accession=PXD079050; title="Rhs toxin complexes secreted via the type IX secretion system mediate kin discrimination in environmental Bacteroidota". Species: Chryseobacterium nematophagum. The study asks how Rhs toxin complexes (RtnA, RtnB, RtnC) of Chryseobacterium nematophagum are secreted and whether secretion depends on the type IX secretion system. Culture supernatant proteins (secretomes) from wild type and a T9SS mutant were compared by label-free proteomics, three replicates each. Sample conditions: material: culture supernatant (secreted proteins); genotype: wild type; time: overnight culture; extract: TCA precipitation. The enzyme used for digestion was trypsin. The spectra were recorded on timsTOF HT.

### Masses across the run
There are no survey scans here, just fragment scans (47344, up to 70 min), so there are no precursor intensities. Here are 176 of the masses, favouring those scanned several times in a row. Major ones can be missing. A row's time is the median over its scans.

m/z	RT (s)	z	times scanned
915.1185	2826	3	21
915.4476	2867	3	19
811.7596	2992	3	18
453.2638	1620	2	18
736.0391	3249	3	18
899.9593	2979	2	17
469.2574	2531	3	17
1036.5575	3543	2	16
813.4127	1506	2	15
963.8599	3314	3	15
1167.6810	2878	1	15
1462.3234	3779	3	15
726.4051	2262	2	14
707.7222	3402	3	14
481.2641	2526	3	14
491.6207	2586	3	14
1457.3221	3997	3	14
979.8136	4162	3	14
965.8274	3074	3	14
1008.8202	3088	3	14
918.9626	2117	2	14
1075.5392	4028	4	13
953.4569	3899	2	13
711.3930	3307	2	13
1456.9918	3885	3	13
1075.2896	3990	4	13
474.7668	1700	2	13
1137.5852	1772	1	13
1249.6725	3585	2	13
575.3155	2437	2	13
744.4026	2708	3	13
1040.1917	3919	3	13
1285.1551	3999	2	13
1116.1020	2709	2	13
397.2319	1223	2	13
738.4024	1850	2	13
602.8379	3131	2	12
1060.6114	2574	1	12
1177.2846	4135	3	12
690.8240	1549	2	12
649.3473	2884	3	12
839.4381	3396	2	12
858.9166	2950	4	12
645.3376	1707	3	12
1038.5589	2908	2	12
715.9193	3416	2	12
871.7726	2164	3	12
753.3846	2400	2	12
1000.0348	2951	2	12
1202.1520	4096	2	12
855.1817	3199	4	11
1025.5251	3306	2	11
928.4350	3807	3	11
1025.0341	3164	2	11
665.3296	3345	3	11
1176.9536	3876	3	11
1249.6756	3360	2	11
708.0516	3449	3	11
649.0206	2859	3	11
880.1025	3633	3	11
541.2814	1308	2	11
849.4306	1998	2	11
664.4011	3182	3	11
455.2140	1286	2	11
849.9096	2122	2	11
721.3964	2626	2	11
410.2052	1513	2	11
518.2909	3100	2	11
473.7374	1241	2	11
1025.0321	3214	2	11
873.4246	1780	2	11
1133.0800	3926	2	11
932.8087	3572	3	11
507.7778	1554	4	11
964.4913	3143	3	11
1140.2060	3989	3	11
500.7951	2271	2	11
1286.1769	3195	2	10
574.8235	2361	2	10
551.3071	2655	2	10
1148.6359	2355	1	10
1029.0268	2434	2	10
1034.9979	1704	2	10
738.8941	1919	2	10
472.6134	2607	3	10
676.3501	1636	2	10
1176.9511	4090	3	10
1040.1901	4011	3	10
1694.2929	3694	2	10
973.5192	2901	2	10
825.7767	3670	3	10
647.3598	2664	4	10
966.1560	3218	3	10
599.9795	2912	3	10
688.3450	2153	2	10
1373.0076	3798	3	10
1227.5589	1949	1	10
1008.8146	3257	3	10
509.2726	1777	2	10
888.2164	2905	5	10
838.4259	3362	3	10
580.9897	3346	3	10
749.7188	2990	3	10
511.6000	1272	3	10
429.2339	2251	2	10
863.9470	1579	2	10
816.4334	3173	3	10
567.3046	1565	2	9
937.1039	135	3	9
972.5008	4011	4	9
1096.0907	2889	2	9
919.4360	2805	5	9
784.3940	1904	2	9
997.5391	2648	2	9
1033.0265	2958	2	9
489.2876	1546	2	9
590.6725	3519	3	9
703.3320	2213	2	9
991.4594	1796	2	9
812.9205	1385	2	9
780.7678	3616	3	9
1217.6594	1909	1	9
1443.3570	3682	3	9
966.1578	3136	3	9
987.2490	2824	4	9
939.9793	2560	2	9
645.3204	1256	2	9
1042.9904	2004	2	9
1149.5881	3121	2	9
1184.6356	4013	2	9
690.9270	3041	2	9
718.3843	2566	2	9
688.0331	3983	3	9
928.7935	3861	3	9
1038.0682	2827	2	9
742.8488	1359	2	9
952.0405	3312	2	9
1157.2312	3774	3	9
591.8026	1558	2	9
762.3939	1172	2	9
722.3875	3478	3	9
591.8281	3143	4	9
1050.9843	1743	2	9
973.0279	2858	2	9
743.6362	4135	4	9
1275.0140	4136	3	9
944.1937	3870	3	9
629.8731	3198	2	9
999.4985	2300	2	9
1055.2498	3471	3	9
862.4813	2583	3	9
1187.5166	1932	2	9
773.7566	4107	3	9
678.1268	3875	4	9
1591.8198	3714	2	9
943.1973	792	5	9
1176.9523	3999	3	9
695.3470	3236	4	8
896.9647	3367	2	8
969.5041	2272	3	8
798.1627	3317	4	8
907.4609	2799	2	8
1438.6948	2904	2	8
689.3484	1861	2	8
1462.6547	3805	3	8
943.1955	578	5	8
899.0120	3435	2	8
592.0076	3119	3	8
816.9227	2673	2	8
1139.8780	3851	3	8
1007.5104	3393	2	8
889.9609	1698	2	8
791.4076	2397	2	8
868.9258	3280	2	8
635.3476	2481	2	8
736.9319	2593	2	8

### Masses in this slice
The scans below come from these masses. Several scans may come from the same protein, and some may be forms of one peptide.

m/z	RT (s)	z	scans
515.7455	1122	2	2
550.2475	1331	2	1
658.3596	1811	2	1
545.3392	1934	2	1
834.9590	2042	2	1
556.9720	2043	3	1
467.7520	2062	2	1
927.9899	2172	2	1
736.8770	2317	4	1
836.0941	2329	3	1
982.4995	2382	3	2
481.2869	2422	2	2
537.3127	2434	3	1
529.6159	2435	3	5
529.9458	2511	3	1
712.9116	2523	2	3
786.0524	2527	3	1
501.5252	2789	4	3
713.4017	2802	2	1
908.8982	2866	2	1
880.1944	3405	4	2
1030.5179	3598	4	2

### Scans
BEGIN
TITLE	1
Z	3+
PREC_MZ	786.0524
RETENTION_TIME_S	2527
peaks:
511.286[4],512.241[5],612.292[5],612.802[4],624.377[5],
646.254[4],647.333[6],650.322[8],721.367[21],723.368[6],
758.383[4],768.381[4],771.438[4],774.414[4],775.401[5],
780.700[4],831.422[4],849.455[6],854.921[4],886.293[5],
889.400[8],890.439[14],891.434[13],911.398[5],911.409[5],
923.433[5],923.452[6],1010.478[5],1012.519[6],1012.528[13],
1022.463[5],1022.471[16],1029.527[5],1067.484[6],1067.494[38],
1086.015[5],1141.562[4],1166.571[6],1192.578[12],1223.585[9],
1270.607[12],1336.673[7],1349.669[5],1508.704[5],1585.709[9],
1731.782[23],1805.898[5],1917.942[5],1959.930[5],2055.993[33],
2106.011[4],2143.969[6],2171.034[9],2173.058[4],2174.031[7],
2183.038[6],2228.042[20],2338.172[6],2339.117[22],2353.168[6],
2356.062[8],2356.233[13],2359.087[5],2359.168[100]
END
Putative IDs:
  KGDPIIFAEDEEYKAVNFDR (0.99)
Protein: acetyl-CoA C-acetyltransferase (D1632_11825, A0A3M7L8M0)
Annotated peaks: y5 = 650.322, y6 = 721.367, y7 = 849.455, y8 = 1012.519, y9 = 1141.562, y10 = 1270.607, y13 = 1585.709, y15++ = 923.433, y17 = 2055.993, y18 = 2171.034, y18++ = 1086.015, y19 = 2228.042, b5 = 511.286, b7 = 771.438, b16 = 1805.898

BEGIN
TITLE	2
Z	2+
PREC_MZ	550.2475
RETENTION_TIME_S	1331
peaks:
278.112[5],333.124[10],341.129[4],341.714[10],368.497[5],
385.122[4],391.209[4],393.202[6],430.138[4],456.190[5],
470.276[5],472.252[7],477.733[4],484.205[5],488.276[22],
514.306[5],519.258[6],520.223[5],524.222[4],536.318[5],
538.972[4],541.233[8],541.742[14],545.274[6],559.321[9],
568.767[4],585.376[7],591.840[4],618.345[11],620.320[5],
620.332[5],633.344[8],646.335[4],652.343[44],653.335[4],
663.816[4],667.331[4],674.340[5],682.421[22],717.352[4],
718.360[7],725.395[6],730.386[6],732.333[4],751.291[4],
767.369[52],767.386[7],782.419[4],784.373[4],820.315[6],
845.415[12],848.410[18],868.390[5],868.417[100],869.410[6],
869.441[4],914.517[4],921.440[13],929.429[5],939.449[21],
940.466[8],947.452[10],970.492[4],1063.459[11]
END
Putative IDs:
  C(cam)ATDYNISR (0.99)
Protein: acetyl-CoA C-acetyltransferase (D1632_11825, A0A3M7L8M0)
Annotated peaks: y5 = 652.343, y6 = 767.369, y7 = 868.417, y8 = 939.449, b3 = 333.124, y4-NH3 = 472.252, y8-H2O = 921.440, b4-H2O = 430.138, internal YN = 278.112

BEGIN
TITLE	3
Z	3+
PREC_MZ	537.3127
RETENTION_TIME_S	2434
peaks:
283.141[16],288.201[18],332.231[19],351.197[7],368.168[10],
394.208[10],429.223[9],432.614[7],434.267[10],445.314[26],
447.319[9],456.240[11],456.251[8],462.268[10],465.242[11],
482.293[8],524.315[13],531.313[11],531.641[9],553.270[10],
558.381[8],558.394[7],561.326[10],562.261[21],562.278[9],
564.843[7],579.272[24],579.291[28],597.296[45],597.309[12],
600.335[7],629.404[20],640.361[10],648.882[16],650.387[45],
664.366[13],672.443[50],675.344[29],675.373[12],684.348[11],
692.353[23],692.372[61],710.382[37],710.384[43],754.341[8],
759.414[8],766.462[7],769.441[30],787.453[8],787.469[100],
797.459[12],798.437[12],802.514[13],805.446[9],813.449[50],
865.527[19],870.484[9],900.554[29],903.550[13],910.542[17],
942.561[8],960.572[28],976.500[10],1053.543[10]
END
Putative IDs:
  EGKPANIIDNILKGK (0.99)
Protein: Elongation factor Ts (tsf, A0A3M7L7Q4)
Annotated peaks: y3 = 332.231, y4 = 445.314, y5 = 558.394, y6 = 672.443, y7 = 787.469, y8 = 900.554, b6 = 597.296, b7 = 710.384, b4-H2O = 394.208, b5-H2O = 465.242, b6-H2O = 579.291, b7-H2O = 692.372, prec-H2O+++ = 531.313, prec-NH3+++ = 531.641, internal PAN = 283.141

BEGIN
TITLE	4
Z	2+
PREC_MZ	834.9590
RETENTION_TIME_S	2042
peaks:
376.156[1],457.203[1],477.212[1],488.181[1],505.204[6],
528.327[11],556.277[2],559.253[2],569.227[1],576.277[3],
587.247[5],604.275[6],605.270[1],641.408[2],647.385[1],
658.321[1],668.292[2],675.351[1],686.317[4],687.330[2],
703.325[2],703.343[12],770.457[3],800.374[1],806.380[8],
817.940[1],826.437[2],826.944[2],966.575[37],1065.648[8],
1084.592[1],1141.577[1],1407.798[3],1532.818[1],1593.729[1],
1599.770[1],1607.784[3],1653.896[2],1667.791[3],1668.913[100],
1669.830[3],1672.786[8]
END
Putative IDs:
  FNNEVVPVEIPQRK (0.99)
Protein: acetyl-CoA C-acetyltransferase (D1632_11825, A0A3M7L8M0)
Annotated peaks: y4 = 528.327, y5 = 641.408, y6 = 770.457, y8 = 966.575, y9 = 1065.648, y11++ = 647.385, y12 = 1407.798, b3 = 376.156, b4 = 505.204, b5 = 604.275, b6 = 703.343, b10 = 1141.577, b4-NH3 = 488.181, b5-NH3 = 587.247, b6-NH3 = 686.317, a4 = 477.212, a5 = 576.277, a6 = 675.351, prec-NH3++ = 826.437, prec = 1668.913, internal NNEV = 457.203, prec-NH3++ isotope = 826.944

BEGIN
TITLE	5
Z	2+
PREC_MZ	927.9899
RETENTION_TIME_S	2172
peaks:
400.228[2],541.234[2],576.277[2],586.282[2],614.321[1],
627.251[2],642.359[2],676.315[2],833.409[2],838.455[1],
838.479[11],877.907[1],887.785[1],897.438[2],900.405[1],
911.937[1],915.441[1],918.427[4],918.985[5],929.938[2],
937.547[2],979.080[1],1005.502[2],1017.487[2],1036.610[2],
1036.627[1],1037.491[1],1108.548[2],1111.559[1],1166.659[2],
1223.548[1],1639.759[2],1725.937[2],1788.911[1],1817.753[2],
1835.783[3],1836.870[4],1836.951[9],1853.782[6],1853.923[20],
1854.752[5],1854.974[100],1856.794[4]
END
Putative IDs:
  EGKFNNEVVPVEIPQR (0.90)
Protein: acetyl-CoA C-acetyltransferase (D1632_11825, A0A3M7L8M0)
Annotated peaks: y3 = 400.228, y5 = 642.359, y7 = 838.479, y8 = 937.547, y9 = 1036.610, y15 = 1725.937, b5 = 576.277, b8 = 918.427, b9 = 1017.487, b8-H2O = 900.405, prec-H2O++ = 918.985, prec = 1854.974

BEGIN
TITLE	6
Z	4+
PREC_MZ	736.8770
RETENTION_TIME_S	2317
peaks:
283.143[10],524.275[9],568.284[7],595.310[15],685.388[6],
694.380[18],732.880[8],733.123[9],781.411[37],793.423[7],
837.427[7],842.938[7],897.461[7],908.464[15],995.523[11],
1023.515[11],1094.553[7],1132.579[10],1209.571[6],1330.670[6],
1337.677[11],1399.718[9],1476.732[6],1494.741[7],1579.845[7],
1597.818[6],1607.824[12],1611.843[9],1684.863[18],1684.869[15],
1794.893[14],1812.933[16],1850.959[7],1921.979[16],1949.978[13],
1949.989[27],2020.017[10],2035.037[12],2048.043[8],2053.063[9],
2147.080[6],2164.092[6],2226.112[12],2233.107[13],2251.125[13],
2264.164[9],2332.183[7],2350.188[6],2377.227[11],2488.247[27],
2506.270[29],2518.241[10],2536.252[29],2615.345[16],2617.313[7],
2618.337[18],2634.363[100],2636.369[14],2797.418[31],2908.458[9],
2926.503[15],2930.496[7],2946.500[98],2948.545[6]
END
Putative IDs:
  FYKENTLVHQSFIKDANQSVADYVK (0.99)
Protein: Elongation factor Ts (tsf, A0A3M7L7Q4)
Annotated peaks: y4 = 524.275, y5 = 595.310, y6 = 694.380, y7 = 781.411, y9 = 1023.515, y10 = 1094.553, y11 = 1209.571, y12 = 1337.677, y14 = 1597.818, y15 = 1684.863, y15++ = 842.938, y16 = 1812.933, y17 = 1949.978, y21 = 2377.227, y22 = 2506.270, y23 = 2634.363, y24 = 2797.418, b4 = 568.284, b8 = 995.523, b9 = 1132.579, b12 = 1494.741, b13 = 1607.824, b15 = 1850.959, b16 = 1921.979, b18 = 2164.092, b19 = 2251.125, b20 = 2350.188, b22 = 2536.252, y16-H2O = 1794.893, y22-H2O = 2488.247, y23-NH3 = 2617.313, b12-H2O = 1476.732, b18-NH3 = 2147.080, b19-H2O = 2233.107, b20-H2O = 2332.183, b22-H2O = 2518.241, a2 = 283.143, y23-NH3 isotope = 2618.337

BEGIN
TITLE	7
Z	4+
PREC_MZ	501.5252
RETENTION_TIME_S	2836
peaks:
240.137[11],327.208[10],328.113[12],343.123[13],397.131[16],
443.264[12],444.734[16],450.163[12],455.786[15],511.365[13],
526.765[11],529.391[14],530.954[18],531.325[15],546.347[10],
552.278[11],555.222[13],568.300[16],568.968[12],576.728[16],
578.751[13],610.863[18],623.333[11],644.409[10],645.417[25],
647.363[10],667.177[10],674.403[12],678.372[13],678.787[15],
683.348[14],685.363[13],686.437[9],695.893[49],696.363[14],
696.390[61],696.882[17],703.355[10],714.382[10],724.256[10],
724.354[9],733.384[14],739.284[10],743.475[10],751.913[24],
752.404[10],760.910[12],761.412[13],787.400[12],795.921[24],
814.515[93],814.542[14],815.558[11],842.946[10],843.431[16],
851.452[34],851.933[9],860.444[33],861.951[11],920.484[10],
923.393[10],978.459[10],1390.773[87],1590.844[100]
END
Putative IDs:
  ALVEAEGDFEKAVDILRK (0.90)
Protein: Elongation factor Ts (tsf, A0A3M7L7Q4)
Annotated peaks: y4 = 529.391, y5 = 644.409, y6 = 743.475, y7 = 814.515, y12 = 1390.773, y12++ = 695.893, y14 = 1590.844, y14++ = 795.921, y14+++ = 530.954, y15++ = 860.444, y14-NH3++ = 787.400, y15-H2O++ = 851.452, y15-NH3++ = 851.933, b17-NH3++ = 920.484, y12++ isotope = 696.390

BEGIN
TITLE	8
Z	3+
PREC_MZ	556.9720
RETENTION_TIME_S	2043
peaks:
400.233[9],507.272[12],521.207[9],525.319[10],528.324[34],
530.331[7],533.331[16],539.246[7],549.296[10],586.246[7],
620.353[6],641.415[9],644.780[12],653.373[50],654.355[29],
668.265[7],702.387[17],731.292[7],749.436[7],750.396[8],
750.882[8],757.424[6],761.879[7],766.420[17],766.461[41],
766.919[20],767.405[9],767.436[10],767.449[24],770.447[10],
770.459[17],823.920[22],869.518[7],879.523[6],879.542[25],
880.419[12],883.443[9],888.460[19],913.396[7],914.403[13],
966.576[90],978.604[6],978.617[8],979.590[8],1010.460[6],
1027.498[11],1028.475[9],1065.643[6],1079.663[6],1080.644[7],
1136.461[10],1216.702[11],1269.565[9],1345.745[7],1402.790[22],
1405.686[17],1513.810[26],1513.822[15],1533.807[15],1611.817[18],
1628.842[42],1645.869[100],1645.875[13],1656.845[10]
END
Same neutral mass as scan 4, in a different charge state and at about the same time. Recurring here: scan 4's y4, y5, y6, y8 and y9.
Putative IDs:
  FNNEVVPVEIPQRK (0.90)
Protein: acetyl-CoA C-acetyltransferase (D1632_11825, A0A3M7L8M0)
Annotated peaks: y4 = 528.324, y5 = 641.415, y6 = 770.447, y7 = 869.518, y8 = 966.576, y9 = 1065.643, y9++ = 533.331

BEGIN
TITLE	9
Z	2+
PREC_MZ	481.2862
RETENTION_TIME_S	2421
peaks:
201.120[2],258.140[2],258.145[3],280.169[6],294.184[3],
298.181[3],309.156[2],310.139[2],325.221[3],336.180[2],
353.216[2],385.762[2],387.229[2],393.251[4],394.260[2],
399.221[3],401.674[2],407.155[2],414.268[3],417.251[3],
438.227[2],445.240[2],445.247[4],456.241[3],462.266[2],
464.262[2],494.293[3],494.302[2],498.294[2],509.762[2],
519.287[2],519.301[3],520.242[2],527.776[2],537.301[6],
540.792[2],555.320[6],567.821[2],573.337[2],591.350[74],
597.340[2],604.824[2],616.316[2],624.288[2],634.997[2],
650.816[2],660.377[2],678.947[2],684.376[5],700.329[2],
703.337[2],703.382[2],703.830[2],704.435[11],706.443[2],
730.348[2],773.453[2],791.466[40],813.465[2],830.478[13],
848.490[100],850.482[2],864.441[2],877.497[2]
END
Putative IDs:
  IGSLPTVFK (0.99)
Protein: acetyl-CoA C-acetyltransferase (D1632_11825, A0A3M7L8M0)
Annotated peaks: y2 = 294.184, y3 = 393.251, y4 = 494.302, y5 = 591.350, y6 = 704.435, y7 = 791.466, y8 = 848.490, b3 = 258.145, y5-H2O = 573.337, y7-H2O = 773.453, y7-H2O++ = 387.229, y8-H2O = 830.478, b4-H2O = 353.216, internal SLPT = 399.221, internal PTVF = 445.247

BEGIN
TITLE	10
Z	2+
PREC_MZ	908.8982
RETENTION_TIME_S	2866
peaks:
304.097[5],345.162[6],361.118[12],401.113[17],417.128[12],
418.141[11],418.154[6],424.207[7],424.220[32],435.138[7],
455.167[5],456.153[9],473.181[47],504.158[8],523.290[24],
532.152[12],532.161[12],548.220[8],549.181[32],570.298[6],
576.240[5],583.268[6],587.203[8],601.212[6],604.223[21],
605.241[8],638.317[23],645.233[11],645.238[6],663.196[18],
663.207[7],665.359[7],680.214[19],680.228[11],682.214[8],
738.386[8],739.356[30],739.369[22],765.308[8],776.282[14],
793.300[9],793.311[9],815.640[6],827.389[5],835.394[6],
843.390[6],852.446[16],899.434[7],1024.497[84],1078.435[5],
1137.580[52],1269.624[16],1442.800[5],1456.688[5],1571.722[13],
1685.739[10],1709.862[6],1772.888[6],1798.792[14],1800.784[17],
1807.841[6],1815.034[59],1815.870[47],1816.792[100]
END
Putative IDs:
  MNDGMMLDGLTDVYNK (0.99)
Protein: acetyl-CoA C-acetyltransferase (D1632_11825, A0A3M7L8M0)
Annotated peaks: y3 = 424.220, y4 = 523.290, y5 = 638.317, y6 = 739.356, y7 = 852.446, y9 = 1024.497, y10 = 1137.580, y13 = 1456.688, y14 = 1571.722, y15 = 1685.739, y15++ = 843.390, b3 = 361.118, b4 = 418.141, b5 = 549.181, b6 = 680.214, b7 = 793.300, b10 = 1078.435, b4-NH3 = 401.113, b5-NH3 = 532.152, b6-NH3 = 663.196, b7-NH3 = 776.282, a7 = 765.308, prec = 1816.792, internal DGM = 304.097, internal DGMM = 435.138

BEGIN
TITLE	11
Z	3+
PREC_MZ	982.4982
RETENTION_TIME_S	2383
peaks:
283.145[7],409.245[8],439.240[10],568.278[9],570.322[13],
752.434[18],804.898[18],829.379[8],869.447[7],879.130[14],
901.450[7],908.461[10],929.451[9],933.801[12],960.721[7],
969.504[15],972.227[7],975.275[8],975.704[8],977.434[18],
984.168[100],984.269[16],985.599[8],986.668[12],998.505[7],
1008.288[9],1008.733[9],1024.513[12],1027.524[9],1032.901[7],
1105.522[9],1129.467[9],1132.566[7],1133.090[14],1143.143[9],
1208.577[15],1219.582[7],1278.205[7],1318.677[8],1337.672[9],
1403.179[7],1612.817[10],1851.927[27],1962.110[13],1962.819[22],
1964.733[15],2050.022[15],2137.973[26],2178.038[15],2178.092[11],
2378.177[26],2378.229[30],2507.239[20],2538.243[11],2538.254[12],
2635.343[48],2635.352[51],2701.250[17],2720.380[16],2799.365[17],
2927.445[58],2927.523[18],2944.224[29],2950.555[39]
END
Relative to scan 6, the neutral mass is about 0.99 Da heavier. The peaks in common include that scan's b4, b9 and y12. Moved by the same mass: scan 6's b15 to 1851.927, y21 to 2378.177, y22 to 2507.239, y23 to 2635.343.
Putative IDs:
  FYKENTLVHQ(deam)SFIKDANQSVADYVK (0.65)
Protein: Elongation factor Ts (tsf, A0A3M7L7Q4), if the peptide is right
Annotated peaks: y3 = 409.245, y12 = 1337.672, y18 = 2050.022, y21 = 2378.177, y22 = 2507.239, y23 = 2635.343, b3 = 439.240, b4 = 568.278, b9 = 1132.566, b13++ = 804.898, b15 = 1851.927, b24 = 2799.365, a2 = 283.145

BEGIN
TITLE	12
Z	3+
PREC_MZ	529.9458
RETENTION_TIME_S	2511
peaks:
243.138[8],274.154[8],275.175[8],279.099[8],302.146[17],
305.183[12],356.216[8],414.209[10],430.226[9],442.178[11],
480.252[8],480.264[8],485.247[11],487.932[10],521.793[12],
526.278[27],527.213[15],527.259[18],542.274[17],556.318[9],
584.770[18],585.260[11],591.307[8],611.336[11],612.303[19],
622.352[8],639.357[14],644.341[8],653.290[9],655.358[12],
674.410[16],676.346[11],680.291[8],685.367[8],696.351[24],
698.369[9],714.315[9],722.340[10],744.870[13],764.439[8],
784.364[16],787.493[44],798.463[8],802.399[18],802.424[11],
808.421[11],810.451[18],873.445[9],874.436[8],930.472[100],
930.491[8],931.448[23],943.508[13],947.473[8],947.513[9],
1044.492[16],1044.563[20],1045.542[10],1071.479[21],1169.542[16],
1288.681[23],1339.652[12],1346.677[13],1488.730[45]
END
Putative IDs: not identified

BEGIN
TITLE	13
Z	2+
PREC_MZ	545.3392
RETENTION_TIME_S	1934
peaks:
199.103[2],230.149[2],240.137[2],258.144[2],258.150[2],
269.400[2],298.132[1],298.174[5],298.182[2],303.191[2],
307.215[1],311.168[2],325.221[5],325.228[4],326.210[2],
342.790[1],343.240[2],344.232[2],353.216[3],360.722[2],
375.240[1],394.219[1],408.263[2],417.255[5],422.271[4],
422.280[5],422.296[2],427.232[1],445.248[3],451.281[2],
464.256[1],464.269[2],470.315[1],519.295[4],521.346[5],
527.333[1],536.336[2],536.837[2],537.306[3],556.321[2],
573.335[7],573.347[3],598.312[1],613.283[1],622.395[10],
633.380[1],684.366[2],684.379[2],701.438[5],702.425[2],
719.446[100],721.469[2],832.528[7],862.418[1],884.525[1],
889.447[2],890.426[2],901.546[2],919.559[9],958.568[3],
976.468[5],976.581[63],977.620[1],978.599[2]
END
Relative to scan 9, the neutral mass is about 128.11 Da heavier. Shared peaks include scan 9's b3. Moved by the same mass: that scan's y2 to 422.280 (y3 here), y3 to 521.346 (y4 here), y4 to 622.395 (y5 here), y5 to 719.446 (y6 here), y6 to 832.528 (y7 here).
Putative IDs:
  IGSLPTVFKK (0.99)
Protein: acetyl-CoA C-acetyltransferase (D1632_11825, A0A3M7L8M0)
Annotated peaks: y3 = 422.280, y4 = 521.346, y5 = 622.395, y6 = 719.446, y7 = 832.528, y8 = 919.559, y9 = 976.581, b3 = 258.144, y5-NH3++ = 303.191, y6-H2O = 701.438, y6-NH3 = 702.425, y8-H2O = 901.546, y8-H2O++ = 451.281, y9-H2O = 958.568, b3-H2O = 240.137, b4-H2O = 353.216, a3 = 230.149, prec-H2O++ = 536.336, internal SLP = 298.174, internal VFK = 375.240, internal PTVF = 445.248, internal PTVFK = 573.335, prec-H2O++ isotope = 536.837

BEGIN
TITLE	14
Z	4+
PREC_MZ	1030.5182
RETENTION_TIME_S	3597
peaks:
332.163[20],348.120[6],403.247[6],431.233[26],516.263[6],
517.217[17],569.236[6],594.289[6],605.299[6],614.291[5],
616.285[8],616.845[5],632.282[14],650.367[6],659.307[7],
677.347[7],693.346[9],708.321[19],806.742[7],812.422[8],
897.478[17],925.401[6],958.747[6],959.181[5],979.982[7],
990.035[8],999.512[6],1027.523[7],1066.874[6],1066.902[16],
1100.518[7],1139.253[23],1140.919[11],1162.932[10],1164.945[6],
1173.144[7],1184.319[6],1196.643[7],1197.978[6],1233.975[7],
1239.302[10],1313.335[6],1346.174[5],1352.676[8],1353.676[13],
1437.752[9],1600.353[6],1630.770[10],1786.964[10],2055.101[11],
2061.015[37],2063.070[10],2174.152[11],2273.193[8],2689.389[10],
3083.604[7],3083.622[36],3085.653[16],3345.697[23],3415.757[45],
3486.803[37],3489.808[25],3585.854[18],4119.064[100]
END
Putative IDs: unidentified

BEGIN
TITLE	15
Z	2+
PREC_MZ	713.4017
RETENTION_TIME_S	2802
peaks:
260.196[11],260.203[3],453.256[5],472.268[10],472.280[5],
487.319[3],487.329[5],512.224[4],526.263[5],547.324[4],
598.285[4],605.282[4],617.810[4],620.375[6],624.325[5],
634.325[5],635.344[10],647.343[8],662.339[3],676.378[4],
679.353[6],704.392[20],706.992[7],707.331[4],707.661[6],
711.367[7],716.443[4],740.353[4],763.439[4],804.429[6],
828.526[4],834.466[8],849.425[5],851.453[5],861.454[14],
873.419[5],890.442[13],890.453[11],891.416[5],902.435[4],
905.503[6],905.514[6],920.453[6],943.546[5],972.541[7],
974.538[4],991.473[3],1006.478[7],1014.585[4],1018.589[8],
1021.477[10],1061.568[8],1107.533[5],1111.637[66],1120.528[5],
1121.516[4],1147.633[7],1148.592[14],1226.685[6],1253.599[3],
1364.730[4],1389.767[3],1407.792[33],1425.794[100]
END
Putative IDs:
  EGKPAN(deam)IIDNILK (0.99)
Protein: Elongation factor Ts (tsf, A0A3M7L7Q4)
Annotated peaks: y2 = 260.196, y4 = 487.319, y7 = 828.526, y8 = 943.546, y8++ = 472.280, y9 = 1014.585, y10 = 1111.637, y11++ = 620.375, b6 = 598.285, b7 = 711.367, y10-H2O++ = 547.324, b11-H2O = 1148.592, prec-H2O++ = 704.392, prec = 1425.794

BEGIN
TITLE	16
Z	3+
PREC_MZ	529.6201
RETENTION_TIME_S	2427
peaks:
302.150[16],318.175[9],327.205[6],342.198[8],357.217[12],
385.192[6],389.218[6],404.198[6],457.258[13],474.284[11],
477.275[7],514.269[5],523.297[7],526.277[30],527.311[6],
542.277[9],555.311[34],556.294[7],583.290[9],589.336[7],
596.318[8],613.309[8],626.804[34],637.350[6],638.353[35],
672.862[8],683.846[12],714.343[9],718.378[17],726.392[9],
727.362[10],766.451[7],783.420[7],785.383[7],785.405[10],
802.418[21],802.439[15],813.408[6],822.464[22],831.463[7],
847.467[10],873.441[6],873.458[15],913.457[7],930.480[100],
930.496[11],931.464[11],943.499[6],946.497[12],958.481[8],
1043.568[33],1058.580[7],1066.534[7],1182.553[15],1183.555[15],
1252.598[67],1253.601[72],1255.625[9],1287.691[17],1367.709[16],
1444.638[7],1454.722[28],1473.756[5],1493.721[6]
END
Putative IDs:
  IEGPFLGAYIHAGNK (0.99)
Protein: Elongation factor Ts (tsf, A0A3M7L7Q4)
Annotated peaks: y3 = 318.175, y4 = 389.218, y5 = 526.277, y7 = 802.418, y8 = 873.458, y9 = 930.480, y10 = 1043.568, y12 = 1287.691, y13++ = 672.862, y14 = 1473.756, b8 = 785.405, y9-NH3 = 913.457, internal GPF = 302.150
Further peaks fit a co-eluting peptide: MSLADDEGKYWLR [z=3] - y3 = 474.284, y4 = 637.350, y6 = 822.464, y8 = 1066.534, y10 = 1252.598

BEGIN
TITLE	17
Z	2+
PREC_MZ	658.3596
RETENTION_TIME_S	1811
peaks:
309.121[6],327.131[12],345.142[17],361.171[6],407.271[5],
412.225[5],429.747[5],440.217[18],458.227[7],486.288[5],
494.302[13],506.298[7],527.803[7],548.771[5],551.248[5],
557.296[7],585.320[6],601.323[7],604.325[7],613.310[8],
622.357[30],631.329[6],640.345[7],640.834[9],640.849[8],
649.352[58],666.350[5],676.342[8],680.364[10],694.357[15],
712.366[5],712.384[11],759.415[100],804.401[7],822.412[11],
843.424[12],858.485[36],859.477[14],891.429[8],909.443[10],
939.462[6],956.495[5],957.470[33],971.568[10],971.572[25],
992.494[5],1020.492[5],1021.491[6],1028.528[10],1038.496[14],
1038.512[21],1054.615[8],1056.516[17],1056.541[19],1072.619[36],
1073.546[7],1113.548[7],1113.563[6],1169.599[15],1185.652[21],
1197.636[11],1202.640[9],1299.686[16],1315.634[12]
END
Putative IDs:
  ENTLVHQSFIK (0.99)
Protein: Elongation factor Ts (tsf, A0A3M7L7Q4)
Annotated peaks: y3 = 407.271, y4 = 494.302, y5 = 622.357, y6 = 759.415, y7 = 858.485, y7++ = 429.747, y8 = 971.568, y8++ = 486.288, y9 = 1072.619, b3 = 345.142, b4 = 458.227, b5 = 557.296, b6 = 694.357, b7 = 822.412, b8 = 909.443, b9 = 1056.516, b10 = 1169.599, y9-H2O = 1054.615, y9-H2O++ = 527.803, y10-NH3++ = 585.320, b3-H2O = 327.131, b4-H2O = 440.217, b6-H2O = 676.342, b7-H2O = 804.401, b8-H2O = 891.429, b9-H2O = 1038.496, prec-H2O++ = 649.352

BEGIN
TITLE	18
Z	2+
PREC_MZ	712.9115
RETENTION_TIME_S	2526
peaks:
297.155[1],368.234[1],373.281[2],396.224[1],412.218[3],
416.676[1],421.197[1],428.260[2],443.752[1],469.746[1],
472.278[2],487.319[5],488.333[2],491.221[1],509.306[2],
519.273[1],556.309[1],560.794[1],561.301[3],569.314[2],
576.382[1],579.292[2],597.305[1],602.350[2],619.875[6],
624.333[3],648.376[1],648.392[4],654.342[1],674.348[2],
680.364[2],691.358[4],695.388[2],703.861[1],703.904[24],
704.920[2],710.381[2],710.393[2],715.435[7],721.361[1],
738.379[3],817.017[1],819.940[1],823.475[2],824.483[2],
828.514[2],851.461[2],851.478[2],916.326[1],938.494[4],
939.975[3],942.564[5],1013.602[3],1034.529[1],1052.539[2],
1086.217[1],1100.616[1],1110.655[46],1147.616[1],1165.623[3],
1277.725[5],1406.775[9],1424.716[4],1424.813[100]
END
Relative to scan 15, the neutral mass is about 0.98 Da lighter. Shared peaks include scan 15's y4 and y7. Moved by the same mass: that scan's b6 to 597.305, b7 to 710.381, y8 to 942.564, y9 to 1013.602, y10 to 1110.655.
Putative IDs:
  EGKPANIIDNILK (0.99)
Protein: Elongation factor Ts (tsf, A0A3M7L7Q4)
Annotated peaks: y3 = 373.281, y4 = 487.319, y5 = 602.350, y6 = 715.435, y7 = 828.514, y8 = 942.564, y9 = 1013.602, y10 = 1110.655, y11++ = 619.875, y12++ = 648.392, b4 = 412.218, b6 = 597.305, b7 = 710.381, b8 = 823.475, b9 = 938.494, b9++ = 469.746, b10 = 1052.539, b11 = 1165.623, b3-H2O = 297.155, b6-H2O = 579.292, b10-H2O = 1034.529, b11-H2O = 1147.616, prec-H2O++ = 703.904, prec = 1424.813, internal PANI = 396.224, internal PANII = 509.306, internal PANIID = 624.333

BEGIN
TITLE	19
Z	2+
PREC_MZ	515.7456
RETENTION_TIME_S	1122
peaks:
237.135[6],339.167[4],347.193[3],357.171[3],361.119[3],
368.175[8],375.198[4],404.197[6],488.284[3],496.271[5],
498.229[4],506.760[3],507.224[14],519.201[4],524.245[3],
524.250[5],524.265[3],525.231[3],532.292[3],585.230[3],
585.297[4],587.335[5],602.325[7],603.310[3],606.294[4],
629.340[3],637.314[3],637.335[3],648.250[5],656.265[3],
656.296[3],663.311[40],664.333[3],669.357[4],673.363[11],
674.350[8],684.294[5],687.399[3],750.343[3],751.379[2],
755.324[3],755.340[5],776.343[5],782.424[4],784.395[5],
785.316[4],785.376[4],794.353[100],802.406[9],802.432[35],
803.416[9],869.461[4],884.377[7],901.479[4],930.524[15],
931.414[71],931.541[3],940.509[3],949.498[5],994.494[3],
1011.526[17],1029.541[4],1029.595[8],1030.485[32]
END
Putative IDs:
  VHMGVC(cam)AEK (0.99)
Protein: acetyl-CoA C-acetyltransferase (D1632_11825, A0A3M7L8M0)
Annotated peaks: y3 = 347.193, y4 = 507.224, y5 = 606.294, y6 = 663.311, y7 = 794.353, y8 = 931.414, b2 = 237.135, b3 = 368.175, b5 = 524.265, b6 = 684.294, b7 = 755.340, b8 = 884.377, y7-H2O = 776.343, a5 = 496.271, prec = 1030.485, internal C(cam)AE = 361.119

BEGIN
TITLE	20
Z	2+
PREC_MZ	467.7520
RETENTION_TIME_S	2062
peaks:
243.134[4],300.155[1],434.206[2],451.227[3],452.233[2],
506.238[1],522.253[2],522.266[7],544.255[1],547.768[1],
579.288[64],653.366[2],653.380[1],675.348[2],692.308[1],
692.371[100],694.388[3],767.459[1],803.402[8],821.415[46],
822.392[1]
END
Putative IDs:
  IEIGAFER (0.99)
Protein: Elongation factor Ts (tsf, A0A3M7L7Q4)
Annotated peaks: y3 = 451.227, y4 = 522.266, y5 = 579.288, y6 = 692.371, y7 = 821.415, b2 = 243.134, y3-NH3 = 434.206, y6-NH3 = 675.348, y7-H2O = 803.402, internal EIG = 300.155

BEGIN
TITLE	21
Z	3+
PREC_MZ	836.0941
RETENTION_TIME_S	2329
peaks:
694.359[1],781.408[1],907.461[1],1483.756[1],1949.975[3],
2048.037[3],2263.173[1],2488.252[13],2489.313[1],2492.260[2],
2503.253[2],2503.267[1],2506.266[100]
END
Compared with scan 6, the neutral mass is about 438.22 Da lighter. Recurring here: that scan's y7 and y17. Shifted by that mass: that scan's b9 to 694.359 (b6 here), b16 to 1483.756 (b13 here).
Putative IDs:
  ENTLVHQSFIKDANQSVADYVK (0.60)
Protein: Elongation factor Ts (tsf, A0A3M7L7Q4), if the peptide is right
Annotated peaks: y7 = 781.408, y17 = 1949.975, y20 = 2263.173, b6 = 694.359, b13 = 1483.756, prec = 2506.266

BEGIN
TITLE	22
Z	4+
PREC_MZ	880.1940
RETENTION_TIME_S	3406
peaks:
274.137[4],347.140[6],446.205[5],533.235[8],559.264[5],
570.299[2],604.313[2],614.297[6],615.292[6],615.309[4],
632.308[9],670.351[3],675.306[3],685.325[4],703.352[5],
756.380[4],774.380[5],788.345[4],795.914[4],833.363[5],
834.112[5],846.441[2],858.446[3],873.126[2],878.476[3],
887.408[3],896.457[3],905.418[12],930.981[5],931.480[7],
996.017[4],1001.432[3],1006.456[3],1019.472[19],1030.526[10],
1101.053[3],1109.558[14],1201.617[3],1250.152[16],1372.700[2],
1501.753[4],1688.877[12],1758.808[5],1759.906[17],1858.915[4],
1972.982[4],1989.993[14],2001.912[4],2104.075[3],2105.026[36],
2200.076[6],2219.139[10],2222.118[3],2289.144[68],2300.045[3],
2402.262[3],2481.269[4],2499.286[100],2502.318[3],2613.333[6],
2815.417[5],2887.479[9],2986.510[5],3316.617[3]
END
Putative IDs:
  SVSMQVAAMNPIALDETAVSQETIDKELEIER (0.90)
Protein: Elongation factor Ts (tsf, A0A3M7L7Q4)
Annotated peaks: y14 = 1688.877, y15 = 1759.906, y16++ = 930.981, y17 = 1989.993, y18 = 2105.026, y19++ = 1109.558, y20 = 2289.144, y21 = 2402.262, y21++ = 1201.617, y22 = 2499.286, y22++ = 1250.152, y23 = 2613.333, y24++ = 1372.700, y25 = 2815.417, b3 = 274.137, b5 = 533.235, b6 = 632.308, b7 = 703.352, b8 = 774.380, b9 = 905.418, b10 = 1019.472, b17 = 1758.808, y17-NH3 = 1972.982, y19-H2O = 2200.076, y19-NH3++ = 1101.053, y22-H2O = 2481.269, b6-H2O = 614.297, b6-NH3 = 615.292, b7-H2O = 685.325, b8-H2O = 756.380, b9-H2O = 887.408, a6 = 604.313, internal SMQ = 347.140, internal VSMQ = 446.205, y16++ isotope = 931.480

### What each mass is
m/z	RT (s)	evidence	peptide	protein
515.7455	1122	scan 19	VHMGVC(cam)AEK	acetyl-CoA C-acetyltransferase (A0A3M7L8M0)
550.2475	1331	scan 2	C(cam)ATDYNISR	acetyl-CoA C-acetyltransferase (A0A3M7L8M0)
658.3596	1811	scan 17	ENTLVHQSFIK	tsf
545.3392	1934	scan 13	IGSLPTVFKK	acetyl-CoA C-acetyltransferase (A0A3M7L8M0)
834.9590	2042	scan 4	FNNEVVPVEIPQRK	acetyl-CoA C-acetyltransferase (A0A3M7L8M0)
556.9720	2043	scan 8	FNNEVVPVEIPQRK	acetyl-CoA C-acetyltransferase (A0A3M7L8M0)
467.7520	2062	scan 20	IEIGAFER	tsf
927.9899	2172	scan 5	EGKFNNEVVPVEIPQR	acetyl-CoA C-acetyltransferase (A0A3M7L8M0)
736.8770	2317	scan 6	FYKENTLVHQSFIKDANQSVADYVK	tsf
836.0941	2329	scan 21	ENTLVHQSFIKDANQSVADYVK (uncertain)	tsf, if the peptide is right
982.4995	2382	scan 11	FYKENTLVHQ(deam)SFIKDANQSVADYVK (uncertain)	tsf, if the peptide is right
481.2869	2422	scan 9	IGSLPTVFK	acetyl-CoA C-acetyltransferase (A0A3M7L8M0)
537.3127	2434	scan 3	EGKPANIIDNILKGK	tsf
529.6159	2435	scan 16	IEGPFLGAYIHAGNK	tsf
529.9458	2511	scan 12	unassigned	-
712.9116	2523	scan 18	EGKPANIIDNILK	tsf
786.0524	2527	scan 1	KGDPIIFAEDEEYKAVNFDR	acetyl-CoA C-acetyltransferase (A0A3M7L8M0)
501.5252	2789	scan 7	ALVEAEGDFEKAVDILRK	tsf
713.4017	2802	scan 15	EGKPAN(deam)IIDNILK	tsf
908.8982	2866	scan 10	MNDGMMLDGLTDVYNK	acetyl-CoA C-acetyltransferase (A0A3M7L8M0)
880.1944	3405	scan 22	SVSMQVAAMNPIALDETAVSQETIDKELEIER	tsf
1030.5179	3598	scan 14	unassigned	-

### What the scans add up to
- Scans 1, 2, 4, 5, 8, 9, 10, 13 and 19: 8 peptides of acetyl-CoA C-acetyltransferase (D1632_11825, A0A3M7L8M0). These scans cover residues 138-171 and 191-236 of its 392 residues.
- Scans 3, 6, 7, 15, 16, 17, 18, 20 and 22: 8 peptides of Elongation factor Ts (tsf, A0A3M7L7Q4). These scans cover residues 26-43, 136-158, 178-209, 215-229 and 233-257 of its 273 residues. Scans 11 and 21 may belong here too.